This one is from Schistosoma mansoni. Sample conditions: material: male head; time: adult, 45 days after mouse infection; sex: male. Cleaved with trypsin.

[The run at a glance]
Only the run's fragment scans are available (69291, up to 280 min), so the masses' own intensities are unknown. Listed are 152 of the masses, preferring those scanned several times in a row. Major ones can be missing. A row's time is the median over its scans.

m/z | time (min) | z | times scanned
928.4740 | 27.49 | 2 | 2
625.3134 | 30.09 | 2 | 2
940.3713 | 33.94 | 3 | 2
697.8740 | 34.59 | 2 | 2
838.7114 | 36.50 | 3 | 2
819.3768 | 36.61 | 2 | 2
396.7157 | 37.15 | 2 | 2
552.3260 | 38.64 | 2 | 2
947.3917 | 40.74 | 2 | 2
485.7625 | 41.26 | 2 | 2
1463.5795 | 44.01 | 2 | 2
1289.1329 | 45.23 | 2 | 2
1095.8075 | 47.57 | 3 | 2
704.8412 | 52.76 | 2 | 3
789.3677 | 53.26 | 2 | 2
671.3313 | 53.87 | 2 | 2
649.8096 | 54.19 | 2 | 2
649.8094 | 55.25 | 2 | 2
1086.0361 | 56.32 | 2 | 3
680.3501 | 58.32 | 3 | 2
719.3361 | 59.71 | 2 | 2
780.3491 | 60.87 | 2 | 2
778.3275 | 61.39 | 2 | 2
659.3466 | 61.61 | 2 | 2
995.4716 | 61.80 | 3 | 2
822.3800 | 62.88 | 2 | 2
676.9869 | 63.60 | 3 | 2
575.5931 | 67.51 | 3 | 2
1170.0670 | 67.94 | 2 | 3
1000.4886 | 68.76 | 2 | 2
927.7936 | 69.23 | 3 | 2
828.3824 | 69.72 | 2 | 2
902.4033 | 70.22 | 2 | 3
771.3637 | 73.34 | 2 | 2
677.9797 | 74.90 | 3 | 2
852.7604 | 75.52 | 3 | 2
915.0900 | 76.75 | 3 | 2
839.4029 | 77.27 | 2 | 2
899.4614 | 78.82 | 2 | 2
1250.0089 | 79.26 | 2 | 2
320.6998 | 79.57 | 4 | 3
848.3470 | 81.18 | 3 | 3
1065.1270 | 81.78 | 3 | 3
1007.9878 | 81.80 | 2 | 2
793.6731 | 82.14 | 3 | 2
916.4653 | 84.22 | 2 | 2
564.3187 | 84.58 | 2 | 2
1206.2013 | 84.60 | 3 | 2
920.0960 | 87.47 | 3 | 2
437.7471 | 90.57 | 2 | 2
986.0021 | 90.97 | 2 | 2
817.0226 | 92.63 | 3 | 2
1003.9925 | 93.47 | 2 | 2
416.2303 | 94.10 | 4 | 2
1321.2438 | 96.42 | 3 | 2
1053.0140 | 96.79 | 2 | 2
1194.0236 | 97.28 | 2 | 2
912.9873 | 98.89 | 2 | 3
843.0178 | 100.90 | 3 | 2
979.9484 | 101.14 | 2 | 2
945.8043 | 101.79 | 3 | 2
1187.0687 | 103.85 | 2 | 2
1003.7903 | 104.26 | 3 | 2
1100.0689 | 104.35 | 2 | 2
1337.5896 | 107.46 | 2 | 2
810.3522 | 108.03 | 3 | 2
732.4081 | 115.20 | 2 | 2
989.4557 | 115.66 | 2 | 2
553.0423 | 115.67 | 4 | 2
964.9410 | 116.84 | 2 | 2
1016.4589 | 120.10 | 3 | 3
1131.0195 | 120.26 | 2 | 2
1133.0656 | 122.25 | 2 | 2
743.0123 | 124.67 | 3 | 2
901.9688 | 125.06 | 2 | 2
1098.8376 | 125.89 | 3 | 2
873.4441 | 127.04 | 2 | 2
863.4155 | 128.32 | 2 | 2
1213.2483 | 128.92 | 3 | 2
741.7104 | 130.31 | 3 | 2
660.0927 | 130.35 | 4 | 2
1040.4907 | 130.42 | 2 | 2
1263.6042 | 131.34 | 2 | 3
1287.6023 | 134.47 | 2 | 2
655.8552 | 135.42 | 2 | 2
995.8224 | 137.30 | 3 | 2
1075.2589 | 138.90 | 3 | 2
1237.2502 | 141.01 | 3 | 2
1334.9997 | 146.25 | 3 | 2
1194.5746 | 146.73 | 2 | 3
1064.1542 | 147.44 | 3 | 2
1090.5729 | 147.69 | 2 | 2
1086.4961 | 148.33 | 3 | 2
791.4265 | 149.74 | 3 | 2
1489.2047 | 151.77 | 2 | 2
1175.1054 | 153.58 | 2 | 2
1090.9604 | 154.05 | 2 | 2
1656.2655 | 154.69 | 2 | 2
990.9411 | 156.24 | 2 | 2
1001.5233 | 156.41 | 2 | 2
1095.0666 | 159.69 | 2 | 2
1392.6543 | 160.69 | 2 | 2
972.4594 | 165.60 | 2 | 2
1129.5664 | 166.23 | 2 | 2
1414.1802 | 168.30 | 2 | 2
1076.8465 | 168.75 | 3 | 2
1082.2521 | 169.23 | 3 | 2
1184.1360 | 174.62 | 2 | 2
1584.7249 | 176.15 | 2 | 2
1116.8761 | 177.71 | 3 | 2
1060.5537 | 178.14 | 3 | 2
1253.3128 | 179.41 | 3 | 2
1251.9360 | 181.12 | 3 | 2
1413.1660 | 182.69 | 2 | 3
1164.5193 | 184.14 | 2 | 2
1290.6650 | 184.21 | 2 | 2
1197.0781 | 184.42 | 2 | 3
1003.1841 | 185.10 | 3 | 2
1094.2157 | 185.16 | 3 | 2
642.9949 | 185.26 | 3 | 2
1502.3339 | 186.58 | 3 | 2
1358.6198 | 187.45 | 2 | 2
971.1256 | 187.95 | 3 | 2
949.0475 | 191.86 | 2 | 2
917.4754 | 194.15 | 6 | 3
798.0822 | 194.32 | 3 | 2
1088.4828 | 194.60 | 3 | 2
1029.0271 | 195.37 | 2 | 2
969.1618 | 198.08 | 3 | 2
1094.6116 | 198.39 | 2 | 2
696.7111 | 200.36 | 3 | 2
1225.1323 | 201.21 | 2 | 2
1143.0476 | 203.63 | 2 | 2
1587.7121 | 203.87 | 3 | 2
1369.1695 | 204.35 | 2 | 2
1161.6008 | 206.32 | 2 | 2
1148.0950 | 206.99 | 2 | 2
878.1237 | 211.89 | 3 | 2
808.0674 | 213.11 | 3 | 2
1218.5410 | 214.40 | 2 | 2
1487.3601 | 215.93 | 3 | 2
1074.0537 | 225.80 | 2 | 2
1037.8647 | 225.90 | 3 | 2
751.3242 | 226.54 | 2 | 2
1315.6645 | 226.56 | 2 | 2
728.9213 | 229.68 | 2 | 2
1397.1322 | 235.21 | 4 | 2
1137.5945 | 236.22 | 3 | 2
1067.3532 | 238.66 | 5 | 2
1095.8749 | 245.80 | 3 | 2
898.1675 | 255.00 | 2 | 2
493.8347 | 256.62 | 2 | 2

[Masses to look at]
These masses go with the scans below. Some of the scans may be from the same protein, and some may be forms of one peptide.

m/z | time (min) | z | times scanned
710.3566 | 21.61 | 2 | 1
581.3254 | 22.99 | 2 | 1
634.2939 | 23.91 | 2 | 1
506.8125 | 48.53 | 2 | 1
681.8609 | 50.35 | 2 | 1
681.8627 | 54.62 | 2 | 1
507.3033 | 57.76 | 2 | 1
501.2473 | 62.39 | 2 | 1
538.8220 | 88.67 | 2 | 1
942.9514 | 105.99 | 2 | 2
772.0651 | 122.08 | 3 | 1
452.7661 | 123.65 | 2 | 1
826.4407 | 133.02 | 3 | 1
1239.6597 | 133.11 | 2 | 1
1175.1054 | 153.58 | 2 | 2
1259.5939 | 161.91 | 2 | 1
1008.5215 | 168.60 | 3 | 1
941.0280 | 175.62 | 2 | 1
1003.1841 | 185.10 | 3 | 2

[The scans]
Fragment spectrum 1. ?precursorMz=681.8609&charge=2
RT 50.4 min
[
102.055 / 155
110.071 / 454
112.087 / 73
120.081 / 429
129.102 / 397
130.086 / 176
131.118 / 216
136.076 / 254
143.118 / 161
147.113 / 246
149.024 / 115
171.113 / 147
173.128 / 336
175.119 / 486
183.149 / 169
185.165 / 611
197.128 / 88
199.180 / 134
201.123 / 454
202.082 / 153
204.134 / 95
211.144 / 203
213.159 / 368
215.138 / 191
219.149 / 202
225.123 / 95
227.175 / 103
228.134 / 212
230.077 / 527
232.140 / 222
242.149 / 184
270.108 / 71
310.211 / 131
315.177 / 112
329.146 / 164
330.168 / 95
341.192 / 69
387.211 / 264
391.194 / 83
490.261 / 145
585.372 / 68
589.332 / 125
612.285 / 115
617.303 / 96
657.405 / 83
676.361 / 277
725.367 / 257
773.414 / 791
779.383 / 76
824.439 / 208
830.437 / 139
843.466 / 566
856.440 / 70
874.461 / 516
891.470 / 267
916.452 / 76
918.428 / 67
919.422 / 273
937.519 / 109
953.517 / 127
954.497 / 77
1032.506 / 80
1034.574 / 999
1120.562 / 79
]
Best hit: NDVPLVIQHN(+0.98)GR
Confidence: 0.85
Runners-up: NDVPLVIQ(+0.98)HNGR, probability 0.10
Positional isomers that this scan does not fully resolve.
From: Basigin (A0A5K4F2R6)
Peak assignments (top candidate):
175.119	y1
232.140	y2
612.285	y5
725.367	y6
824.439	y7
937.519	y8
1034.574	y9
230.077	b2
329.146	b3
202.082	a2
310.211	internal-VPL
110.071	immonium H
112.087	immonium R-NH3

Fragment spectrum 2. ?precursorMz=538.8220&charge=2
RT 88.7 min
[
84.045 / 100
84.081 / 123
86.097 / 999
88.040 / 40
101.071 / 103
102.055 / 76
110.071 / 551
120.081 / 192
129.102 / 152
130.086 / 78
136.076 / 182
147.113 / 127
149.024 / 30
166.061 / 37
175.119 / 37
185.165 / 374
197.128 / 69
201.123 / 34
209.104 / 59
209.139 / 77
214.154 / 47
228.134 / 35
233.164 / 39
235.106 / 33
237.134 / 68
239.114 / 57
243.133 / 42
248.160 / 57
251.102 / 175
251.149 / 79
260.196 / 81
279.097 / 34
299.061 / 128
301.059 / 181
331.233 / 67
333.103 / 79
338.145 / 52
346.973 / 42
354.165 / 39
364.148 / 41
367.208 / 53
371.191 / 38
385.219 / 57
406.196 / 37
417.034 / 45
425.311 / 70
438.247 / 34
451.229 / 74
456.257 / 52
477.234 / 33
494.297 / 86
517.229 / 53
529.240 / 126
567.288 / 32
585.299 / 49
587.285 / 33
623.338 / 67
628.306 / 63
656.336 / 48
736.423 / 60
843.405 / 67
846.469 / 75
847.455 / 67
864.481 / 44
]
Best hit: LVQIEYALK
Confidence: 0.99
From: Proteasome subunit alpha type (A0A3Q0KH81)
Peak assignments:
147.113	y1
260.196	y2
331.233	y3
494.297	y4
623.338	y5
736.423	y6
864.481	y7
129.102	y1-H2O
130.086	y1-NH3
846.469	y7-H2O
847.455	y7-NH3
185.165	a2
364.148	internal-EYA
371.191	internal-QIE
406.196	internal-IEY
477.234	internal-IEYA
84.045	immonium E-H2O
84.081	immonium K-NH3
86.097	immonium L/I
101.071	immonium Q
102.055	immonium E
136.076	immonium Y
Another precursor seems to contribute: DYIHVVDLAEAHTK, 3+, precursor 537.61. Ions: y2 248.160, b2 279.097, y3 385.219, y4 456.257, b4 529.240, y5 585.299, b5 628.306, y6 656.336

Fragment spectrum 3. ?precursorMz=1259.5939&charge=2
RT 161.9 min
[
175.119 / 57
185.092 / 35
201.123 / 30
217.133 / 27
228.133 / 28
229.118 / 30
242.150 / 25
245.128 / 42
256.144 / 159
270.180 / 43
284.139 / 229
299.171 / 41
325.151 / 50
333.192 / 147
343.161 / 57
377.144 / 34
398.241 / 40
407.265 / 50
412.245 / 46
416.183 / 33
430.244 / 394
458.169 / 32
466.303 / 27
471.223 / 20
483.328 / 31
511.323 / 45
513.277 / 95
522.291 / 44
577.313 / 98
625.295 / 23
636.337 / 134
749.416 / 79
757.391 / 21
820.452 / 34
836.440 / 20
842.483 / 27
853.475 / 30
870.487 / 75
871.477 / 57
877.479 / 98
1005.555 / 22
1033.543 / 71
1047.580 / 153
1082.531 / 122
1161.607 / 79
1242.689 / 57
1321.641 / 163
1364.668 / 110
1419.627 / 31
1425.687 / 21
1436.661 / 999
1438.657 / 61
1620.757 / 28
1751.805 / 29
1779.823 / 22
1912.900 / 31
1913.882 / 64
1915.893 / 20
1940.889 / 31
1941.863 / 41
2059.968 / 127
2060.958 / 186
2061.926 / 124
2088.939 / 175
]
Best hit: DLQRPFLYQC(+57.02)DPSGTYFPWK
Confidence: 0.99
From: Proteasome subunit alpha type (A0A3Q0KH81)
Peak assignments:
333.192	y2
430.244	y3
577.313	y4
1082.531	y9
229.118	b2
513.277	b4
757.391	b6
870.487	b7
1033.543	b8
1161.607	b9
1321.641	b10
1436.661	b11
1620.757	b13
1941.863	b16
2088.939	b17
1419.627	b11-NH3
201.123	a2
842.483	a7
1005.555	a8
1913.882	a16
2060.958	a17
185.092	internal-PS
217.133	internal-PF-CO
242.150	internal-LQ
245.128	internal-PF
256.144	internal-PW-CO
284.139	internal-PW
343.161	internal-PSGT

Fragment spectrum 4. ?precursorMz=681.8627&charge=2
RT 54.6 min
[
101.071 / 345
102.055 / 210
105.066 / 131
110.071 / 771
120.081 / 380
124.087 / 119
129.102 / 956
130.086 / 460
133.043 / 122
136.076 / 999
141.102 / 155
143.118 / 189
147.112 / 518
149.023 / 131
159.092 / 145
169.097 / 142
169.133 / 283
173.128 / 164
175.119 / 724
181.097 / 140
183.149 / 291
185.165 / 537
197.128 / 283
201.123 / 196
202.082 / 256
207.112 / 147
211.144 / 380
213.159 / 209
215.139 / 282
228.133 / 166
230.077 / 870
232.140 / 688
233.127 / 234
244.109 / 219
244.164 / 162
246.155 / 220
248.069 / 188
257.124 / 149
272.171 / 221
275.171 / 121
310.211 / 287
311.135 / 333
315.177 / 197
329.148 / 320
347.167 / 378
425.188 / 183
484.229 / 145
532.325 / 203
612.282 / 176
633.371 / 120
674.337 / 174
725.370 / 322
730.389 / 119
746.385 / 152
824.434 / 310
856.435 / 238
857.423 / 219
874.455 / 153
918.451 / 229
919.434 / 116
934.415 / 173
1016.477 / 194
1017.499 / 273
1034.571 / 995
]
Same precursor as scan 1, but 4 min later. Shared peaks include that scan's b2, b3, y1, y2, y5, y6, y7 and y9.
Best hit: NDVPLVIQHN(+0.98)GR
Confidence: 0.99
From: Basigin (A0A5K4F2R6)
Peak assignments:
175.119	y1
232.140	y2
347.167	y3
484.229	y4
612.282	y5
725.370	y6
824.434	y7
1034.571	y9
230.077	b2
329.148	b3
311.135	b3-H2O
202.082	a2
310.211	internal-VPL
101.071	immonium Q
110.071	immonium H

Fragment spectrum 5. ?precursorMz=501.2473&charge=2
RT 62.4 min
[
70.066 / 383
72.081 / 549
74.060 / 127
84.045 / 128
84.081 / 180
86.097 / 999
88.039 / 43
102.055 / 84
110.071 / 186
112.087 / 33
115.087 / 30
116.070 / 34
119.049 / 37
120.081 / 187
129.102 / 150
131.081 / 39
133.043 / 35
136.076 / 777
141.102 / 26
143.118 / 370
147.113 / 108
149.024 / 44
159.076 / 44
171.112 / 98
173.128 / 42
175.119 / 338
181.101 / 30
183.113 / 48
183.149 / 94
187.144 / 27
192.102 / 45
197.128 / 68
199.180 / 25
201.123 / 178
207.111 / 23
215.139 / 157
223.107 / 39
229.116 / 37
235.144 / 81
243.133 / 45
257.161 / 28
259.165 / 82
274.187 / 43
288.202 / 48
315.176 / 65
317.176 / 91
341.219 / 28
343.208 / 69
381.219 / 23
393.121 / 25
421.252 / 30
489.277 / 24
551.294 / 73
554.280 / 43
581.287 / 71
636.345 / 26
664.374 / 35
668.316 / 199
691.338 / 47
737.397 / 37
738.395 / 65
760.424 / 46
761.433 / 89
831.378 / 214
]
Best hit: AVYSC(+57.02)FVR
Confidence: 0.99
From: Basigin (A0A5K4F2R6)
Peak assignments:
175.119	y1
274.187	y2
421.252	y3
581.287	y4
668.316	y5
831.378	y6
171.112	b2
257.161	y2-NH3
143.118	a2
72.081	immonium V
112.087	immonium R-NH3
120.081	immonium F
133.043	immonium C(cam)
136.076	immonium Y

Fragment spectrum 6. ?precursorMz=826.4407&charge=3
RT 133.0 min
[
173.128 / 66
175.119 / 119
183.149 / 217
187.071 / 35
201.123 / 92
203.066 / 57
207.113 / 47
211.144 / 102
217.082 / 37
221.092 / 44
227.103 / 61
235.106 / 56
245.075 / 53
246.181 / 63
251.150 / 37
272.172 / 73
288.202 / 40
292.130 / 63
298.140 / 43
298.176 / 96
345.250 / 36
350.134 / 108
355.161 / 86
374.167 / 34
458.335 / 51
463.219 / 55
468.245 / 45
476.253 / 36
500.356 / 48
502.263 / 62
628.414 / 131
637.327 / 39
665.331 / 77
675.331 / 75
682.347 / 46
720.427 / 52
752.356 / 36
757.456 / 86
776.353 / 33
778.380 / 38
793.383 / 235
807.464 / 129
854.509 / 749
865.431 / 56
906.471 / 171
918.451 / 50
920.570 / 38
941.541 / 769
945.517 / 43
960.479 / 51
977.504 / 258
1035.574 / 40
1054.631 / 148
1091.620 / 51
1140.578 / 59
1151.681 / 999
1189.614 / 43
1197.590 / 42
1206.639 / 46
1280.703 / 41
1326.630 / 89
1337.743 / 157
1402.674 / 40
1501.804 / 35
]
Best hit: KSSQAYQLAYGEPISPEQLVIR
Confidence: 0.99
From: Proteasome subunit alpha type (A0A3Q0KH81)
Peak assignments:
175.119	y1
288.202	y2
500.356	y4
628.414	y5
757.456	y6
854.509	y7
941.541	y8
1054.631	y9
1151.681	y10
1337.743	y12
502.263	b5
665.331	b6
793.383	b7
906.471	b8
977.504	b9
1140.578	b10
1197.590	b11
1326.630	b12
207.113	b4-H2O++
776.353	b7-NH3
960.479	b9-NH3
637.327	a6
183.149	internal-PI-CO
187.071	internal-GE
211.144	internal-PI
221.092	internal-YG
227.103	internal-EP
235.106	internal-AY
292.130	internal-YQ
298.176	internal-PIS
350.134	internal-YGE
355.161	internal-PEQ
374.167	internal-SSQA
468.245	internal-PEQL
476.253	internal-AYQL
Another precursor seems to contribute: LSDEDGNLSFDLVVK, 2+, precursor 825.91. Ions: b2 201.123, y2 246.181, y3 345.250, y4 458.335, y6 720.427, y7 807.464, y11 1206.639

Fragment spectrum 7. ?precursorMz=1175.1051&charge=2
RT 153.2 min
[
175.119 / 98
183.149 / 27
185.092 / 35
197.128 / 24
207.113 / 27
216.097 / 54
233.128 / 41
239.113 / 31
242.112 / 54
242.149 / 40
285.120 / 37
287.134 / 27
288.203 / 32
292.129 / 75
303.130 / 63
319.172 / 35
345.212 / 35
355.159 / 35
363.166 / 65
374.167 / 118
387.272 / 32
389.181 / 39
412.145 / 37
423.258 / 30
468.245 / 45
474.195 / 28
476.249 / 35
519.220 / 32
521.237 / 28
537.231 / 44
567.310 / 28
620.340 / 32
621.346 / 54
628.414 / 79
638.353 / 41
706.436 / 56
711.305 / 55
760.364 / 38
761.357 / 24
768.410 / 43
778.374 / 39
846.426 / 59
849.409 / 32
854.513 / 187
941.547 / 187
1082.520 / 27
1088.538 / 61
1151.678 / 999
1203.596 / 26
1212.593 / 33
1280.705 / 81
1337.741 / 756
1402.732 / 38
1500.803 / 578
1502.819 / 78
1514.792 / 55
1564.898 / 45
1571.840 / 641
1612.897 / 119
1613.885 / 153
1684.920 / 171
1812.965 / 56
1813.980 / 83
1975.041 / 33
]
Against scan 6, this peptide measures about 128.10 Da lighter. Recurring here: scan 6's y1, y2, y5, y7, y8, y10 and y12. Moved by the same mass: that scan's b5 to 374.167 (b4 here), b6 to 537.231 (b5 here), b8 to 778.374 (b7 here), b9 to 849.409 (b8 here).
Best hit: SSQAYQLAYGEPISPEQLVIR
Confidence: 0.99
From: Proteasome subunit alpha type (A0A3Q0KH81)
Peak assignments:
175.119	y1
288.203	y2
387.272	y3
628.414	y5
854.513	y7
941.547	y8
1151.678	y10
1337.741	y12
1500.803	y13
1571.840	y14
1684.920	y15
303.130	b3
374.167	b4
537.231	b5
778.374	b7
849.409	b8
285.120	b3-H2O
519.220	b5-H2O
760.364	b7-H2O
185.092	internal-SP
216.097	internal-SQ
242.149	internal-QL
287.134	internal-SQA
292.129	internal-YQ
355.159	internal-PEQ
363.166	internal-QAY
468.245	internal-PEQL
476.249	internal-AYQL
567.310	internal-PEQLV

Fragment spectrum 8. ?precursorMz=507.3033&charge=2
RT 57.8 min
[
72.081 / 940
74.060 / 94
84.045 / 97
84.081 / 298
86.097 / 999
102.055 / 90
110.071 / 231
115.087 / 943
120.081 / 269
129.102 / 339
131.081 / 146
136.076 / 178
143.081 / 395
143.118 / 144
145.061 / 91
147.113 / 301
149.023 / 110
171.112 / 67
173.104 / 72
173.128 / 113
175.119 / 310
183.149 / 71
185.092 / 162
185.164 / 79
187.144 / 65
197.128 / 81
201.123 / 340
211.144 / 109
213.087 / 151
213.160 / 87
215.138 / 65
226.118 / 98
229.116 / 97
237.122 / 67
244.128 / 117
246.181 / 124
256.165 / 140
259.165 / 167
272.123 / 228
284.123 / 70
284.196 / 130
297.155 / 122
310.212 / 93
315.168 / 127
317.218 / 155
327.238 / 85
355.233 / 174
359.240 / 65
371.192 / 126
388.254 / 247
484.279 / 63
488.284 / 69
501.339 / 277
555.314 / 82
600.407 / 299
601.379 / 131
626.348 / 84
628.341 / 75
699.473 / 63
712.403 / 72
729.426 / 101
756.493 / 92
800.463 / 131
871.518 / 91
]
Best hit: AAN(+0.98)GVVLAAVK
Confidence: 0.99
From: Proteasome subunit alpha type (A0A3Q0KH81)
Peak assignments:
147.113	y1
246.181	y2
317.218	y3
388.254	y4
501.339	y5
600.407	y6
699.473	y7
756.493	y8
871.518	y9
143.081	b2
626.348	b7
129.102	y1-H2O
115.087	a2
143.118	internal-AV-CO
171.112	internal-AV
185.164	internal-VL-CO
213.160	internal-VL
256.165	internal-GVV
272.123	internal-N(+0.98)GV
284.196	internal-VLA
355.233	internal-VLAA
371.192	internal-N(+0.98)GVV
72.081	immonium V
84.081	immonium K-NH3
86.097	immonium L/I

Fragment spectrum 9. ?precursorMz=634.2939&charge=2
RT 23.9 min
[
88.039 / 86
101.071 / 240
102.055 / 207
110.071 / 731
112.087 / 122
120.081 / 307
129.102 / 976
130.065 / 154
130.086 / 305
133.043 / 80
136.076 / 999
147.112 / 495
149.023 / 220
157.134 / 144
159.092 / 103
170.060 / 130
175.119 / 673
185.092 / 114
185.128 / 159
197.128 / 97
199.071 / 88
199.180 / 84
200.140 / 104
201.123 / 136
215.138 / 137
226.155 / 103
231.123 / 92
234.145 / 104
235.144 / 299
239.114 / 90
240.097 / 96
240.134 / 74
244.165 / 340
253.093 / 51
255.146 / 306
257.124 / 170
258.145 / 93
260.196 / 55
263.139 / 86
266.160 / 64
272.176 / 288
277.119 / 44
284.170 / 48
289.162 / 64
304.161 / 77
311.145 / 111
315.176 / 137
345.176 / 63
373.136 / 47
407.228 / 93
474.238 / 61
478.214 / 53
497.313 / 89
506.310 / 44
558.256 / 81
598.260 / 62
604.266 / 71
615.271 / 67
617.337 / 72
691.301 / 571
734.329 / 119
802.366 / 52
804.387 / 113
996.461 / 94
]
Best hit: none found

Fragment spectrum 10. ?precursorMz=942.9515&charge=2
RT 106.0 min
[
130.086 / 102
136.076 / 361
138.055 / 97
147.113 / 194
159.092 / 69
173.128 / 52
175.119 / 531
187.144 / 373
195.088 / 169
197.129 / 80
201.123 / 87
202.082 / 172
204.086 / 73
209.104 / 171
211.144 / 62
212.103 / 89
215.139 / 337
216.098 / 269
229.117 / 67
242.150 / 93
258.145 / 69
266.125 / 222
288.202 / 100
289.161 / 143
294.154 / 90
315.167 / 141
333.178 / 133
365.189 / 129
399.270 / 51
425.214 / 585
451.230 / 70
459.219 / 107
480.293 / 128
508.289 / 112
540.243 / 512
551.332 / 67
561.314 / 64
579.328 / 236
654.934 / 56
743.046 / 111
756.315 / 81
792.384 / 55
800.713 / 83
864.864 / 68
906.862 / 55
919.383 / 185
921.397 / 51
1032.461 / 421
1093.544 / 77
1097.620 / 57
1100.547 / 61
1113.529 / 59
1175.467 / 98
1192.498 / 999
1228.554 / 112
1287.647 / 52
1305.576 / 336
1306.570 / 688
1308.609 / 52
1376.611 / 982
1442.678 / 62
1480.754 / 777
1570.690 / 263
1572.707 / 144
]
Best hit: TLVGHAIC(+57.02)LYTDDSYR selected as M+1
Confidence: 0.90
From: Rab GDP dissociation inhibitor (G4VC25)
Peak assignments:
175.119	y1
425.214	y3
540.243	y4
756.315	y6
919.383	y7
1032.461	y8
1192.498	y9
1305.576	y10
1376.611	y11
1570.690	y13
215.139	b2
508.289	b5
579.328	b6
1175.467	y9-NH3
197.129	b2-H2O
561.314	b6-H2O
187.144	a2
480.293	a5
551.332	a6
195.088	internal-GH
209.104	internal-HA
266.125	internal-GHA
294.154	internal-VGH
136.076	immonium Y
1306.570	y10 isotope

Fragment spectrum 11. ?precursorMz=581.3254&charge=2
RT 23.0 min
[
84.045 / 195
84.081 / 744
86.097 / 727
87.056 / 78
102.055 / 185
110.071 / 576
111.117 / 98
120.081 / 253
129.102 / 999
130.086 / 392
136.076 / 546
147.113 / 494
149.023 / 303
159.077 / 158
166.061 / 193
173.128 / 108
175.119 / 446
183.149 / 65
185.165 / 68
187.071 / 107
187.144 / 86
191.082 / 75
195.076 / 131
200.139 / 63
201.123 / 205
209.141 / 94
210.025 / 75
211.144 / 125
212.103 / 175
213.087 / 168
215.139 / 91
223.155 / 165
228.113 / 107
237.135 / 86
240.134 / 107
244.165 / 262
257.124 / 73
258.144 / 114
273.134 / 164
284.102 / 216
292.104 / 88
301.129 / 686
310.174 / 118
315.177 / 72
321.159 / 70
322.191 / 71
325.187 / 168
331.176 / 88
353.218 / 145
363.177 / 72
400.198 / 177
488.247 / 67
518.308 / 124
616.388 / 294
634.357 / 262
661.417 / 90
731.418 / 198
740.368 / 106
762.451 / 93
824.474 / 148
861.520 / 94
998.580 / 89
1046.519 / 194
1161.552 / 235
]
Best hit: YHVKPNLYK
Confidence: 0.99
From: Basigin (A0A5K4F2R6)
Peak assignments:
147.113	y1
310.174	y2
634.357	y5
762.451	y6
861.520	y7
998.580	y8
301.129	b2
400.198	b3
129.102	y1-H2O
130.086	y1-NH3
273.134	a2
325.187	internal-PNL
488.247	internal-PNLY
84.081	immonium K-NH3
86.097	immonium L/I
87.056	immonium N
110.071	immonium H
136.076	immonium Y

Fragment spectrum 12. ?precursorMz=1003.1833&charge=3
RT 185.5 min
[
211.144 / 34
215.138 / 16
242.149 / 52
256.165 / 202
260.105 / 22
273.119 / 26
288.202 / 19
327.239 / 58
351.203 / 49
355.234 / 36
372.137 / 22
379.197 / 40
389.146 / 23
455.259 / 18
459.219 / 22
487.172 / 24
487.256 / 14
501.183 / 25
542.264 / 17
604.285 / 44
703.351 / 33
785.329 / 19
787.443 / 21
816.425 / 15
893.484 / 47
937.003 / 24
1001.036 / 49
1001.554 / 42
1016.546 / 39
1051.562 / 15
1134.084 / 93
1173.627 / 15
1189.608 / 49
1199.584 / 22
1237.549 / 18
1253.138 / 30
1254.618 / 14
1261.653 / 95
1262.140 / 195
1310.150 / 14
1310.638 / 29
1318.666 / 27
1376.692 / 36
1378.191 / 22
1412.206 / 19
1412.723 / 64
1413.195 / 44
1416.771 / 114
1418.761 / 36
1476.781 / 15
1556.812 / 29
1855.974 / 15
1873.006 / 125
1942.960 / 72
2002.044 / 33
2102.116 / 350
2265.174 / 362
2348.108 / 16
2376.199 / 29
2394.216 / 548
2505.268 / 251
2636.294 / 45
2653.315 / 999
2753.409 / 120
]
Best hit: IAAVMQEYTQSGGVRPFGVSLLVAGWDR
Confidence: 0.99
From: Proteasome subunit alpha type (A0A3Q0KH81)
Peak assignments:
604.285	y5
703.351	y6
816.425	y7
1016.546	y9
1416.771	y13
893.484	y17++
1873.006	y18
937.003	y18++
1001.036	y19++
2102.116	y20
1051.562	y20++
2265.174	y21
2394.216	y22
1261.653	y23++
2653.315	y24
1376.692	y25++
1412.206	y26++
256.165	b3
355.234	b4
273.119	y2-NH3
1855.974	y18-NH3
2376.199	y22-H2O
2505.268	y23-NH3
1253.138	y23-NH3++
2636.294	y24-NH3
1318.666	y24-NH3++
327.239	a4
242.149	internal-AAV
260.105	internal-MQ
389.146	internal-MQE

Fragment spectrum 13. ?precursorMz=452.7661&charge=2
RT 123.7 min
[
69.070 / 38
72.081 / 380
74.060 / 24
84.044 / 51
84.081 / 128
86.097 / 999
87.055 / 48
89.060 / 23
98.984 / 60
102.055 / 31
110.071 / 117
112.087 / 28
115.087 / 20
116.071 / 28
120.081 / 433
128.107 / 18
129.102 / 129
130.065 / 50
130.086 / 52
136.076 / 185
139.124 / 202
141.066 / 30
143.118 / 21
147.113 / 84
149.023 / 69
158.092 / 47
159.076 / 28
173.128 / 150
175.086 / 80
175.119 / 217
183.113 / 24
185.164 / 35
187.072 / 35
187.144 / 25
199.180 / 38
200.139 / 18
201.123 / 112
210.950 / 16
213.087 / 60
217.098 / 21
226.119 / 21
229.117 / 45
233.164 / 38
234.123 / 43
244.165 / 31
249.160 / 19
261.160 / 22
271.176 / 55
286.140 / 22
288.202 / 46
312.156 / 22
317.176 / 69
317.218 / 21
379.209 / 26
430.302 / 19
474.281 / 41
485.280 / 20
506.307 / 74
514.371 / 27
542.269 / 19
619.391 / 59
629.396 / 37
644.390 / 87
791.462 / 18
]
Best hit: ADVLAFLR
Confidence: 0.98
From: Rgpr-related (A0A3Q0KKE7)
Peak assignments:
175.119	y1
288.202	y2
506.307	y4
619.391	y5
187.072	b2
286.140	b3
158.092	y1-NH3
271.176	y2-NH3
159.076	a2
233.164	internal-FL-CO
261.160	internal-FL
72.081	immonium V
86.097	immonium L/I
112.087	immonium R-NH3
120.081	immonium F

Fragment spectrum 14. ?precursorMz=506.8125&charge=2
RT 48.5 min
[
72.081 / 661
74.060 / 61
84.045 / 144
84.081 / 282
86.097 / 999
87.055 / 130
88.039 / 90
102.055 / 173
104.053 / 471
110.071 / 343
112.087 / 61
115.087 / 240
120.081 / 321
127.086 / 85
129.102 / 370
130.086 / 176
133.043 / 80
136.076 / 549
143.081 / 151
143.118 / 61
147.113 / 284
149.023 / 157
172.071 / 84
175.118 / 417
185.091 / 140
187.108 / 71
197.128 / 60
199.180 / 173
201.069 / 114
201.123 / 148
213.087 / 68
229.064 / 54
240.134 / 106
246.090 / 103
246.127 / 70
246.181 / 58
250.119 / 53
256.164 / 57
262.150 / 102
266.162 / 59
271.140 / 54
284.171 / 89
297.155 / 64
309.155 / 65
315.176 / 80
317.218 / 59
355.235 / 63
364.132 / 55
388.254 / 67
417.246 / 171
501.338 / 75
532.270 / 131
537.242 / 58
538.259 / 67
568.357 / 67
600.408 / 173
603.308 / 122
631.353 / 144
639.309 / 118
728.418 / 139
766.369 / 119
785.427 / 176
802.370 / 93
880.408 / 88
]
Compared with scan 8, this peptide measures about 0.98 Da lighter. The peaks in common include scan 8's b2, y1, y2, y3, y4, y5 and y6.
Best hit: AANGVVLAAVK
Confidence: 0.99
From: Proteasome subunit alpha type (A0A3Q0KH81)
Peak assignments:
147.113	y1
246.181	y2
317.218	y3
388.254	y4
501.338	y5
600.408	y6
143.081	b2
129.102	y1-H2O
130.086	y1-NH3
115.087	a2
256.164	internal-GVV
271.140	internal-NGV
355.235	internal-VLAA
72.081	immonium V
84.081	immonium K-NH3
86.097	immonium L/I
87.055	immonium N

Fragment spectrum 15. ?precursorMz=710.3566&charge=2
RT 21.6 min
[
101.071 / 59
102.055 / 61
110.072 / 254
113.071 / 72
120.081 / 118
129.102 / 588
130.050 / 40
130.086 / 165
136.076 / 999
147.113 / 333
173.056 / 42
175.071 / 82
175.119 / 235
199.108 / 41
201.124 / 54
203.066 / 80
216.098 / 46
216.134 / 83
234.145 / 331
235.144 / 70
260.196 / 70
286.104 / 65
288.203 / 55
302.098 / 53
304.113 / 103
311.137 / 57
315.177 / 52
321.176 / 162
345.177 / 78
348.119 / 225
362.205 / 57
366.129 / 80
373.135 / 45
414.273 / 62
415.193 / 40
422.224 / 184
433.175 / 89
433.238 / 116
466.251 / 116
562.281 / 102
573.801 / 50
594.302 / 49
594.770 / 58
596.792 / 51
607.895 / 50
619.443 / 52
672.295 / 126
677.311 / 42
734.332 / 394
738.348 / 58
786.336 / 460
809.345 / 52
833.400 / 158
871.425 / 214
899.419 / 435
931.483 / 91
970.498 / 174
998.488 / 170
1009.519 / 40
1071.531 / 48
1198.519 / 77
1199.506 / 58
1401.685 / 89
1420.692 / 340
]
Best hit: REEAGENLVTSSK
Confidence: 0.99
From: Basigin (A0A5K4F2R6)
Peak assignments:
147.113	y1
234.145	y2
321.176	y3
422.224	y4
415.193	b3
672.295	b6
786.336	b7
899.419	b8
998.488	b9
129.102	y1-H2O
130.086	y1-NH3
216.134	y2-H2O
871.425	a8
970.498	a9
102.055	immonium E

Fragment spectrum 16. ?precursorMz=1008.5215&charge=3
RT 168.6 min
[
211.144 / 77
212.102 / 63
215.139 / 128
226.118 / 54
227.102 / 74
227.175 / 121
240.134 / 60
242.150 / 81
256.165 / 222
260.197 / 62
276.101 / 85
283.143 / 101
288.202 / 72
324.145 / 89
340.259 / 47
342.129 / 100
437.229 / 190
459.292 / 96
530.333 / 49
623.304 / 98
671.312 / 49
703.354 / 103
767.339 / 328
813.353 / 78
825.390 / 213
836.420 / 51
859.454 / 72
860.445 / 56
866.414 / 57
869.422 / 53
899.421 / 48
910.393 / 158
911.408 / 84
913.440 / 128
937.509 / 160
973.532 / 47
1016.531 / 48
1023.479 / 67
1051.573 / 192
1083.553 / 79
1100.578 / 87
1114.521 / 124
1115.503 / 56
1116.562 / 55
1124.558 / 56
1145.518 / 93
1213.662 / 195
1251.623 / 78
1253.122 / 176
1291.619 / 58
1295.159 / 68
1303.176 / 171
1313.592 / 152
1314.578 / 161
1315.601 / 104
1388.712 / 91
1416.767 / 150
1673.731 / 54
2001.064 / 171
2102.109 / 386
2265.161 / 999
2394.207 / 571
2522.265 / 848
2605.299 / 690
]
Against scan 12, the neutral mass is about 16.01 Da heavier. Recurring here: scan 12's b3, y6, y13, y20, y20++, y21 and y22.
Best hit: IAAVM(+15.99)QEYTQSGGVRPFGVSLLVAGWDR
Confidence: 0.90
From: Proteasome subunit alpha type (A0A3Q0KH81)
Peak assignments:
703.354	y6
1416.767	y13
2001.064	y19
2102.109	y20
1051.573	y20++
2265.161	y21
2394.207	y22
2522.265	y23
256.165	b3
1023.479	b9
1124.558	y21-NH3++
1253.122	y23-NH3++
2605.299	y24-CH4SO
227.175	internal-LL
242.150	internal-AAV
276.101	internal-M(+15.99)Q

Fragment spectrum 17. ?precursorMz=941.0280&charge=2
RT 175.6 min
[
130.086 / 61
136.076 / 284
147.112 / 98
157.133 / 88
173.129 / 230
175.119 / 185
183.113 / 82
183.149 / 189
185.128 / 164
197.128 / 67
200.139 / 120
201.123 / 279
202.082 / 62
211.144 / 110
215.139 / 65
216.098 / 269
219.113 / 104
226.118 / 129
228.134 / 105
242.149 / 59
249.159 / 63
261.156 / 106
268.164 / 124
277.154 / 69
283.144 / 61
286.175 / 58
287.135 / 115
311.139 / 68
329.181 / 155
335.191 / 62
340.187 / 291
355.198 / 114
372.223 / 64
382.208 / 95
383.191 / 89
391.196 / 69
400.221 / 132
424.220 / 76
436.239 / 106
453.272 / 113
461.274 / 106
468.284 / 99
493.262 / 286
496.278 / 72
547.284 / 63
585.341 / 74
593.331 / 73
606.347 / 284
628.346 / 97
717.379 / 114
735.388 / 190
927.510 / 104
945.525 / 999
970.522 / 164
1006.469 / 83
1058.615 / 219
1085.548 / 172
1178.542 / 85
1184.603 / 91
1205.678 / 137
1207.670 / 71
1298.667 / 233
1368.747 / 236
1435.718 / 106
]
Best hit: LATNIYFLPIELGTSTK
Confidence: 0.90
From: O-acyltransferase (Membrane bound) domain containing protein, putative (G4M1H9)
Peak assignments:
147.112	y1
335.191	y3
436.239	y4
493.262	y5
606.347	y6
735.388	y7
945.525	y9
1058.615	y10
1205.678	y11
1368.747	y12
185.128	b2
286.175	b3
400.221	b4
130.086	y1-NH3
717.379	y7-H2O
927.510	y9-H2O
268.164	b3-H2O
382.208	b4-H2O
383.191	b4-NH3
496.278	b5-NH3
157.133	a2
372.223	a4
183.149	internal-LP-CO
200.139	internal-NI-CO
211.144	internal-LP
216.098	internal-TN
228.134	internal-NI
249.159	internal-IY-CO
277.154	internal-IY
283.144	internal-YF-CO
287.135	internal-ATN
311.139	internal-YF
329.181	internal-TNI
340.187	internal-PIE
391.196	internal-NIY
424.220	internal-IYF
453.272	internal-LPIE
136.076	immonium Y

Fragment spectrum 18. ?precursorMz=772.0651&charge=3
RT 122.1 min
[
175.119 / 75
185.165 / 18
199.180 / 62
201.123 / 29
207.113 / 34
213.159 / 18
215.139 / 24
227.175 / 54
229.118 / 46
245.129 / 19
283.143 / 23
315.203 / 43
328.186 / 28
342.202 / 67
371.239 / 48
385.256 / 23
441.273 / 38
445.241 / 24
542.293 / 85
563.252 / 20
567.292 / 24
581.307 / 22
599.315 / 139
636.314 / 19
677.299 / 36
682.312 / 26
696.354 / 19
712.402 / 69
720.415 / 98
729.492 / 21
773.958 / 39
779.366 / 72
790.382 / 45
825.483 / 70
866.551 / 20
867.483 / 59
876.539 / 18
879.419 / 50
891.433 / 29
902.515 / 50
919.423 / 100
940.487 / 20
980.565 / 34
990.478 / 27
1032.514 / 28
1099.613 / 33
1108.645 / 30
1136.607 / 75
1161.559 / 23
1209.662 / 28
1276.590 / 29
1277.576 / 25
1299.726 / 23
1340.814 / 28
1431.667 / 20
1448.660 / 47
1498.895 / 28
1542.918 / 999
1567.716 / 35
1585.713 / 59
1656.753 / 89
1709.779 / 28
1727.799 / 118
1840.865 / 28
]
Best hit: RYNENLELEDATHAAILTLK
Confidence: 0.90
From: Proteasome subunit alpha type (A0A3Q0KH81)
Peak assignments:
729.492	y7
866.551	y8
563.252	b4
677.299	b5
790.382	b6
919.423	b7
1032.514	b8
1161.559	b9
1276.590	b10
1448.660	b12
1585.713	b13
1656.753	b14
1727.799	b15
1840.865	b16
867.483	y16-H2O++
1567.716	b13-H2O
1709.779	b15-H2O
891.433	a7

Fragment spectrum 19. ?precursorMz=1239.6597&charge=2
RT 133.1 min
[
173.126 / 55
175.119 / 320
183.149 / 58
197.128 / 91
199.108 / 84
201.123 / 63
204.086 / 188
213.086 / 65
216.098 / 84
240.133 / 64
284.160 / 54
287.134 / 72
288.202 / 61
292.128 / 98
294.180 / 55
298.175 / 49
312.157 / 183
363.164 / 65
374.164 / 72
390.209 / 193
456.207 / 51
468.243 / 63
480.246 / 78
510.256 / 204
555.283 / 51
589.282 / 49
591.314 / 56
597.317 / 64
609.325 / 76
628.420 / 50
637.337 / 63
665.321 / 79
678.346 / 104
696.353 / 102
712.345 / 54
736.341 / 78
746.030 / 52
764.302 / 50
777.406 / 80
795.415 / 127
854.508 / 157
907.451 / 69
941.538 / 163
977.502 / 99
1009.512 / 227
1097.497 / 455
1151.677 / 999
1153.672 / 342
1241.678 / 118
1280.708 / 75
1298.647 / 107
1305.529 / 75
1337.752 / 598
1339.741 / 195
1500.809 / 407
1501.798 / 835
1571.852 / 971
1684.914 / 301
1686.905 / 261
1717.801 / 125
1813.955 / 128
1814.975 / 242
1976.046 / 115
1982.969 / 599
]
Best hit: KSSQAYQLAYGEPISPEQLVIR selected as M+1
Confidence: 0.99
From: Proteasome subunit alpha type (A0A3Q0KH81)
Peak assignments:
175.119	y1
288.202	y2
854.508	y7
941.538	y8
1151.677	y10
1280.708	y11
1337.752	y12
1500.809	y13
1571.852	y14
1684.914	y15
1976.046	y17
665.321	b6
977.502	b9
712.345	b13++
199.108	b2-NH3
173.126	internal-IS-CO
201.123	internal-IS
216.098	internal-SQ
287.134	internal-SQA
292.128	internal-YQ
298.175	internal-PIS
363.164	internal-QAY
374.164	internal-SSQA
468.243	internal-PEQL

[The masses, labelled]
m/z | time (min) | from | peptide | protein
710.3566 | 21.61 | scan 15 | REEAGENLVTSSK | Basigin (A0A5K4F2R6)
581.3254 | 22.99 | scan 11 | YHVKPNLYK | Basigin (A0A5K4F2R6)
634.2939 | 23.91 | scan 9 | no label | -
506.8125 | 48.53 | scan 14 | AANGVVLAAVK | Proteasome subunit alpha type (A0A3Q0KH81)
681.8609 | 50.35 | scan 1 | NDVPLVIQHN(+0.98)GR (site uncertain) | Basigin (A0A5K4F2R6)
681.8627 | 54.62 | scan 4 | NDVPLVIQHN(+0.98)GR | Basigin (A0A5K4F2R6)
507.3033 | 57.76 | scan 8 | AAN(+0.98)GVVLAAVK | Proteasome subunit alpha type (A0A3Q0KH81)
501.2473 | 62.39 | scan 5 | AVYSC(+57.02)FVR | Basigin (A0A5K4F2R6)
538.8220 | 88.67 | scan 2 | LVQIEYALK | Proteasome subunit alpha type (A0A3Q0KH81)
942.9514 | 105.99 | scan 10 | TLVGHAIC(+57.02)LYTDDSYR selected as M+1 | Rab GDP dissociation inhibitor (G4VC25)
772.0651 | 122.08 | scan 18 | RYNENLELEDATHAAILTLK | Proteasome subunit alpha type (A0A3Q0KH81)
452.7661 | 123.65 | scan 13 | ADVLAFLR | Rgpr-related (A0A3Q0KKE7)
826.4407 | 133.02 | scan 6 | KSSQAYQLAYGEPISPEQLVIR | Proteasome subunit alpha type (A0A3Q0KH81)
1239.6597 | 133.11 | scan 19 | KSSQAYQLAYGEPISPEQLVIR selected as M+1 | Proteasome subunit alpha type (A0A3Q0KH81)
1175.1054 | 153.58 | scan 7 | SSQAYQLAYGEPISPEQLVIR | Proteasome subunit alpha type (A0A3Q0KH81)
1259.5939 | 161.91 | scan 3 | DLQRPFLYQC(+57.02)DPSGTYFPWK | Proteasome subunit alpha type (A0A3Q0KH81)
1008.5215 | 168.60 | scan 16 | IAAVM(+15.99)QEYTQSGGVRPFGVSLLVAGWDR | Proteasome subunit alpha type (A0A3Q0KH81)
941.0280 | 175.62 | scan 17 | LATNIYFLPIELGTSTK | O-acyltransferase (Membrane bound) domain containing protein, putative (G4M1H9)
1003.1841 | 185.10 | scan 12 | IAAVMQEYTQSGGVRPFGVSLLVAGWDR | Proteasome subunit alpha type (A0A3Q0KH81)

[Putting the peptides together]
- Scans 1, 4, 5, 11 and 15: 4 peptides of Basigin (A0A5K4F2R6). These scans cover residues 191-199, 290-301, 335-342 and 393-405 of its 429 residues.
- Scans 2, 3, 6, 7, 8, 12, 14, 16, 18 and 19: 7 peptides of Proteasome subunit alpha type (A0A3Q0KH81). These scans cover residues 18-26, 39-49, 91-160 and 178-197 of its 235 residues.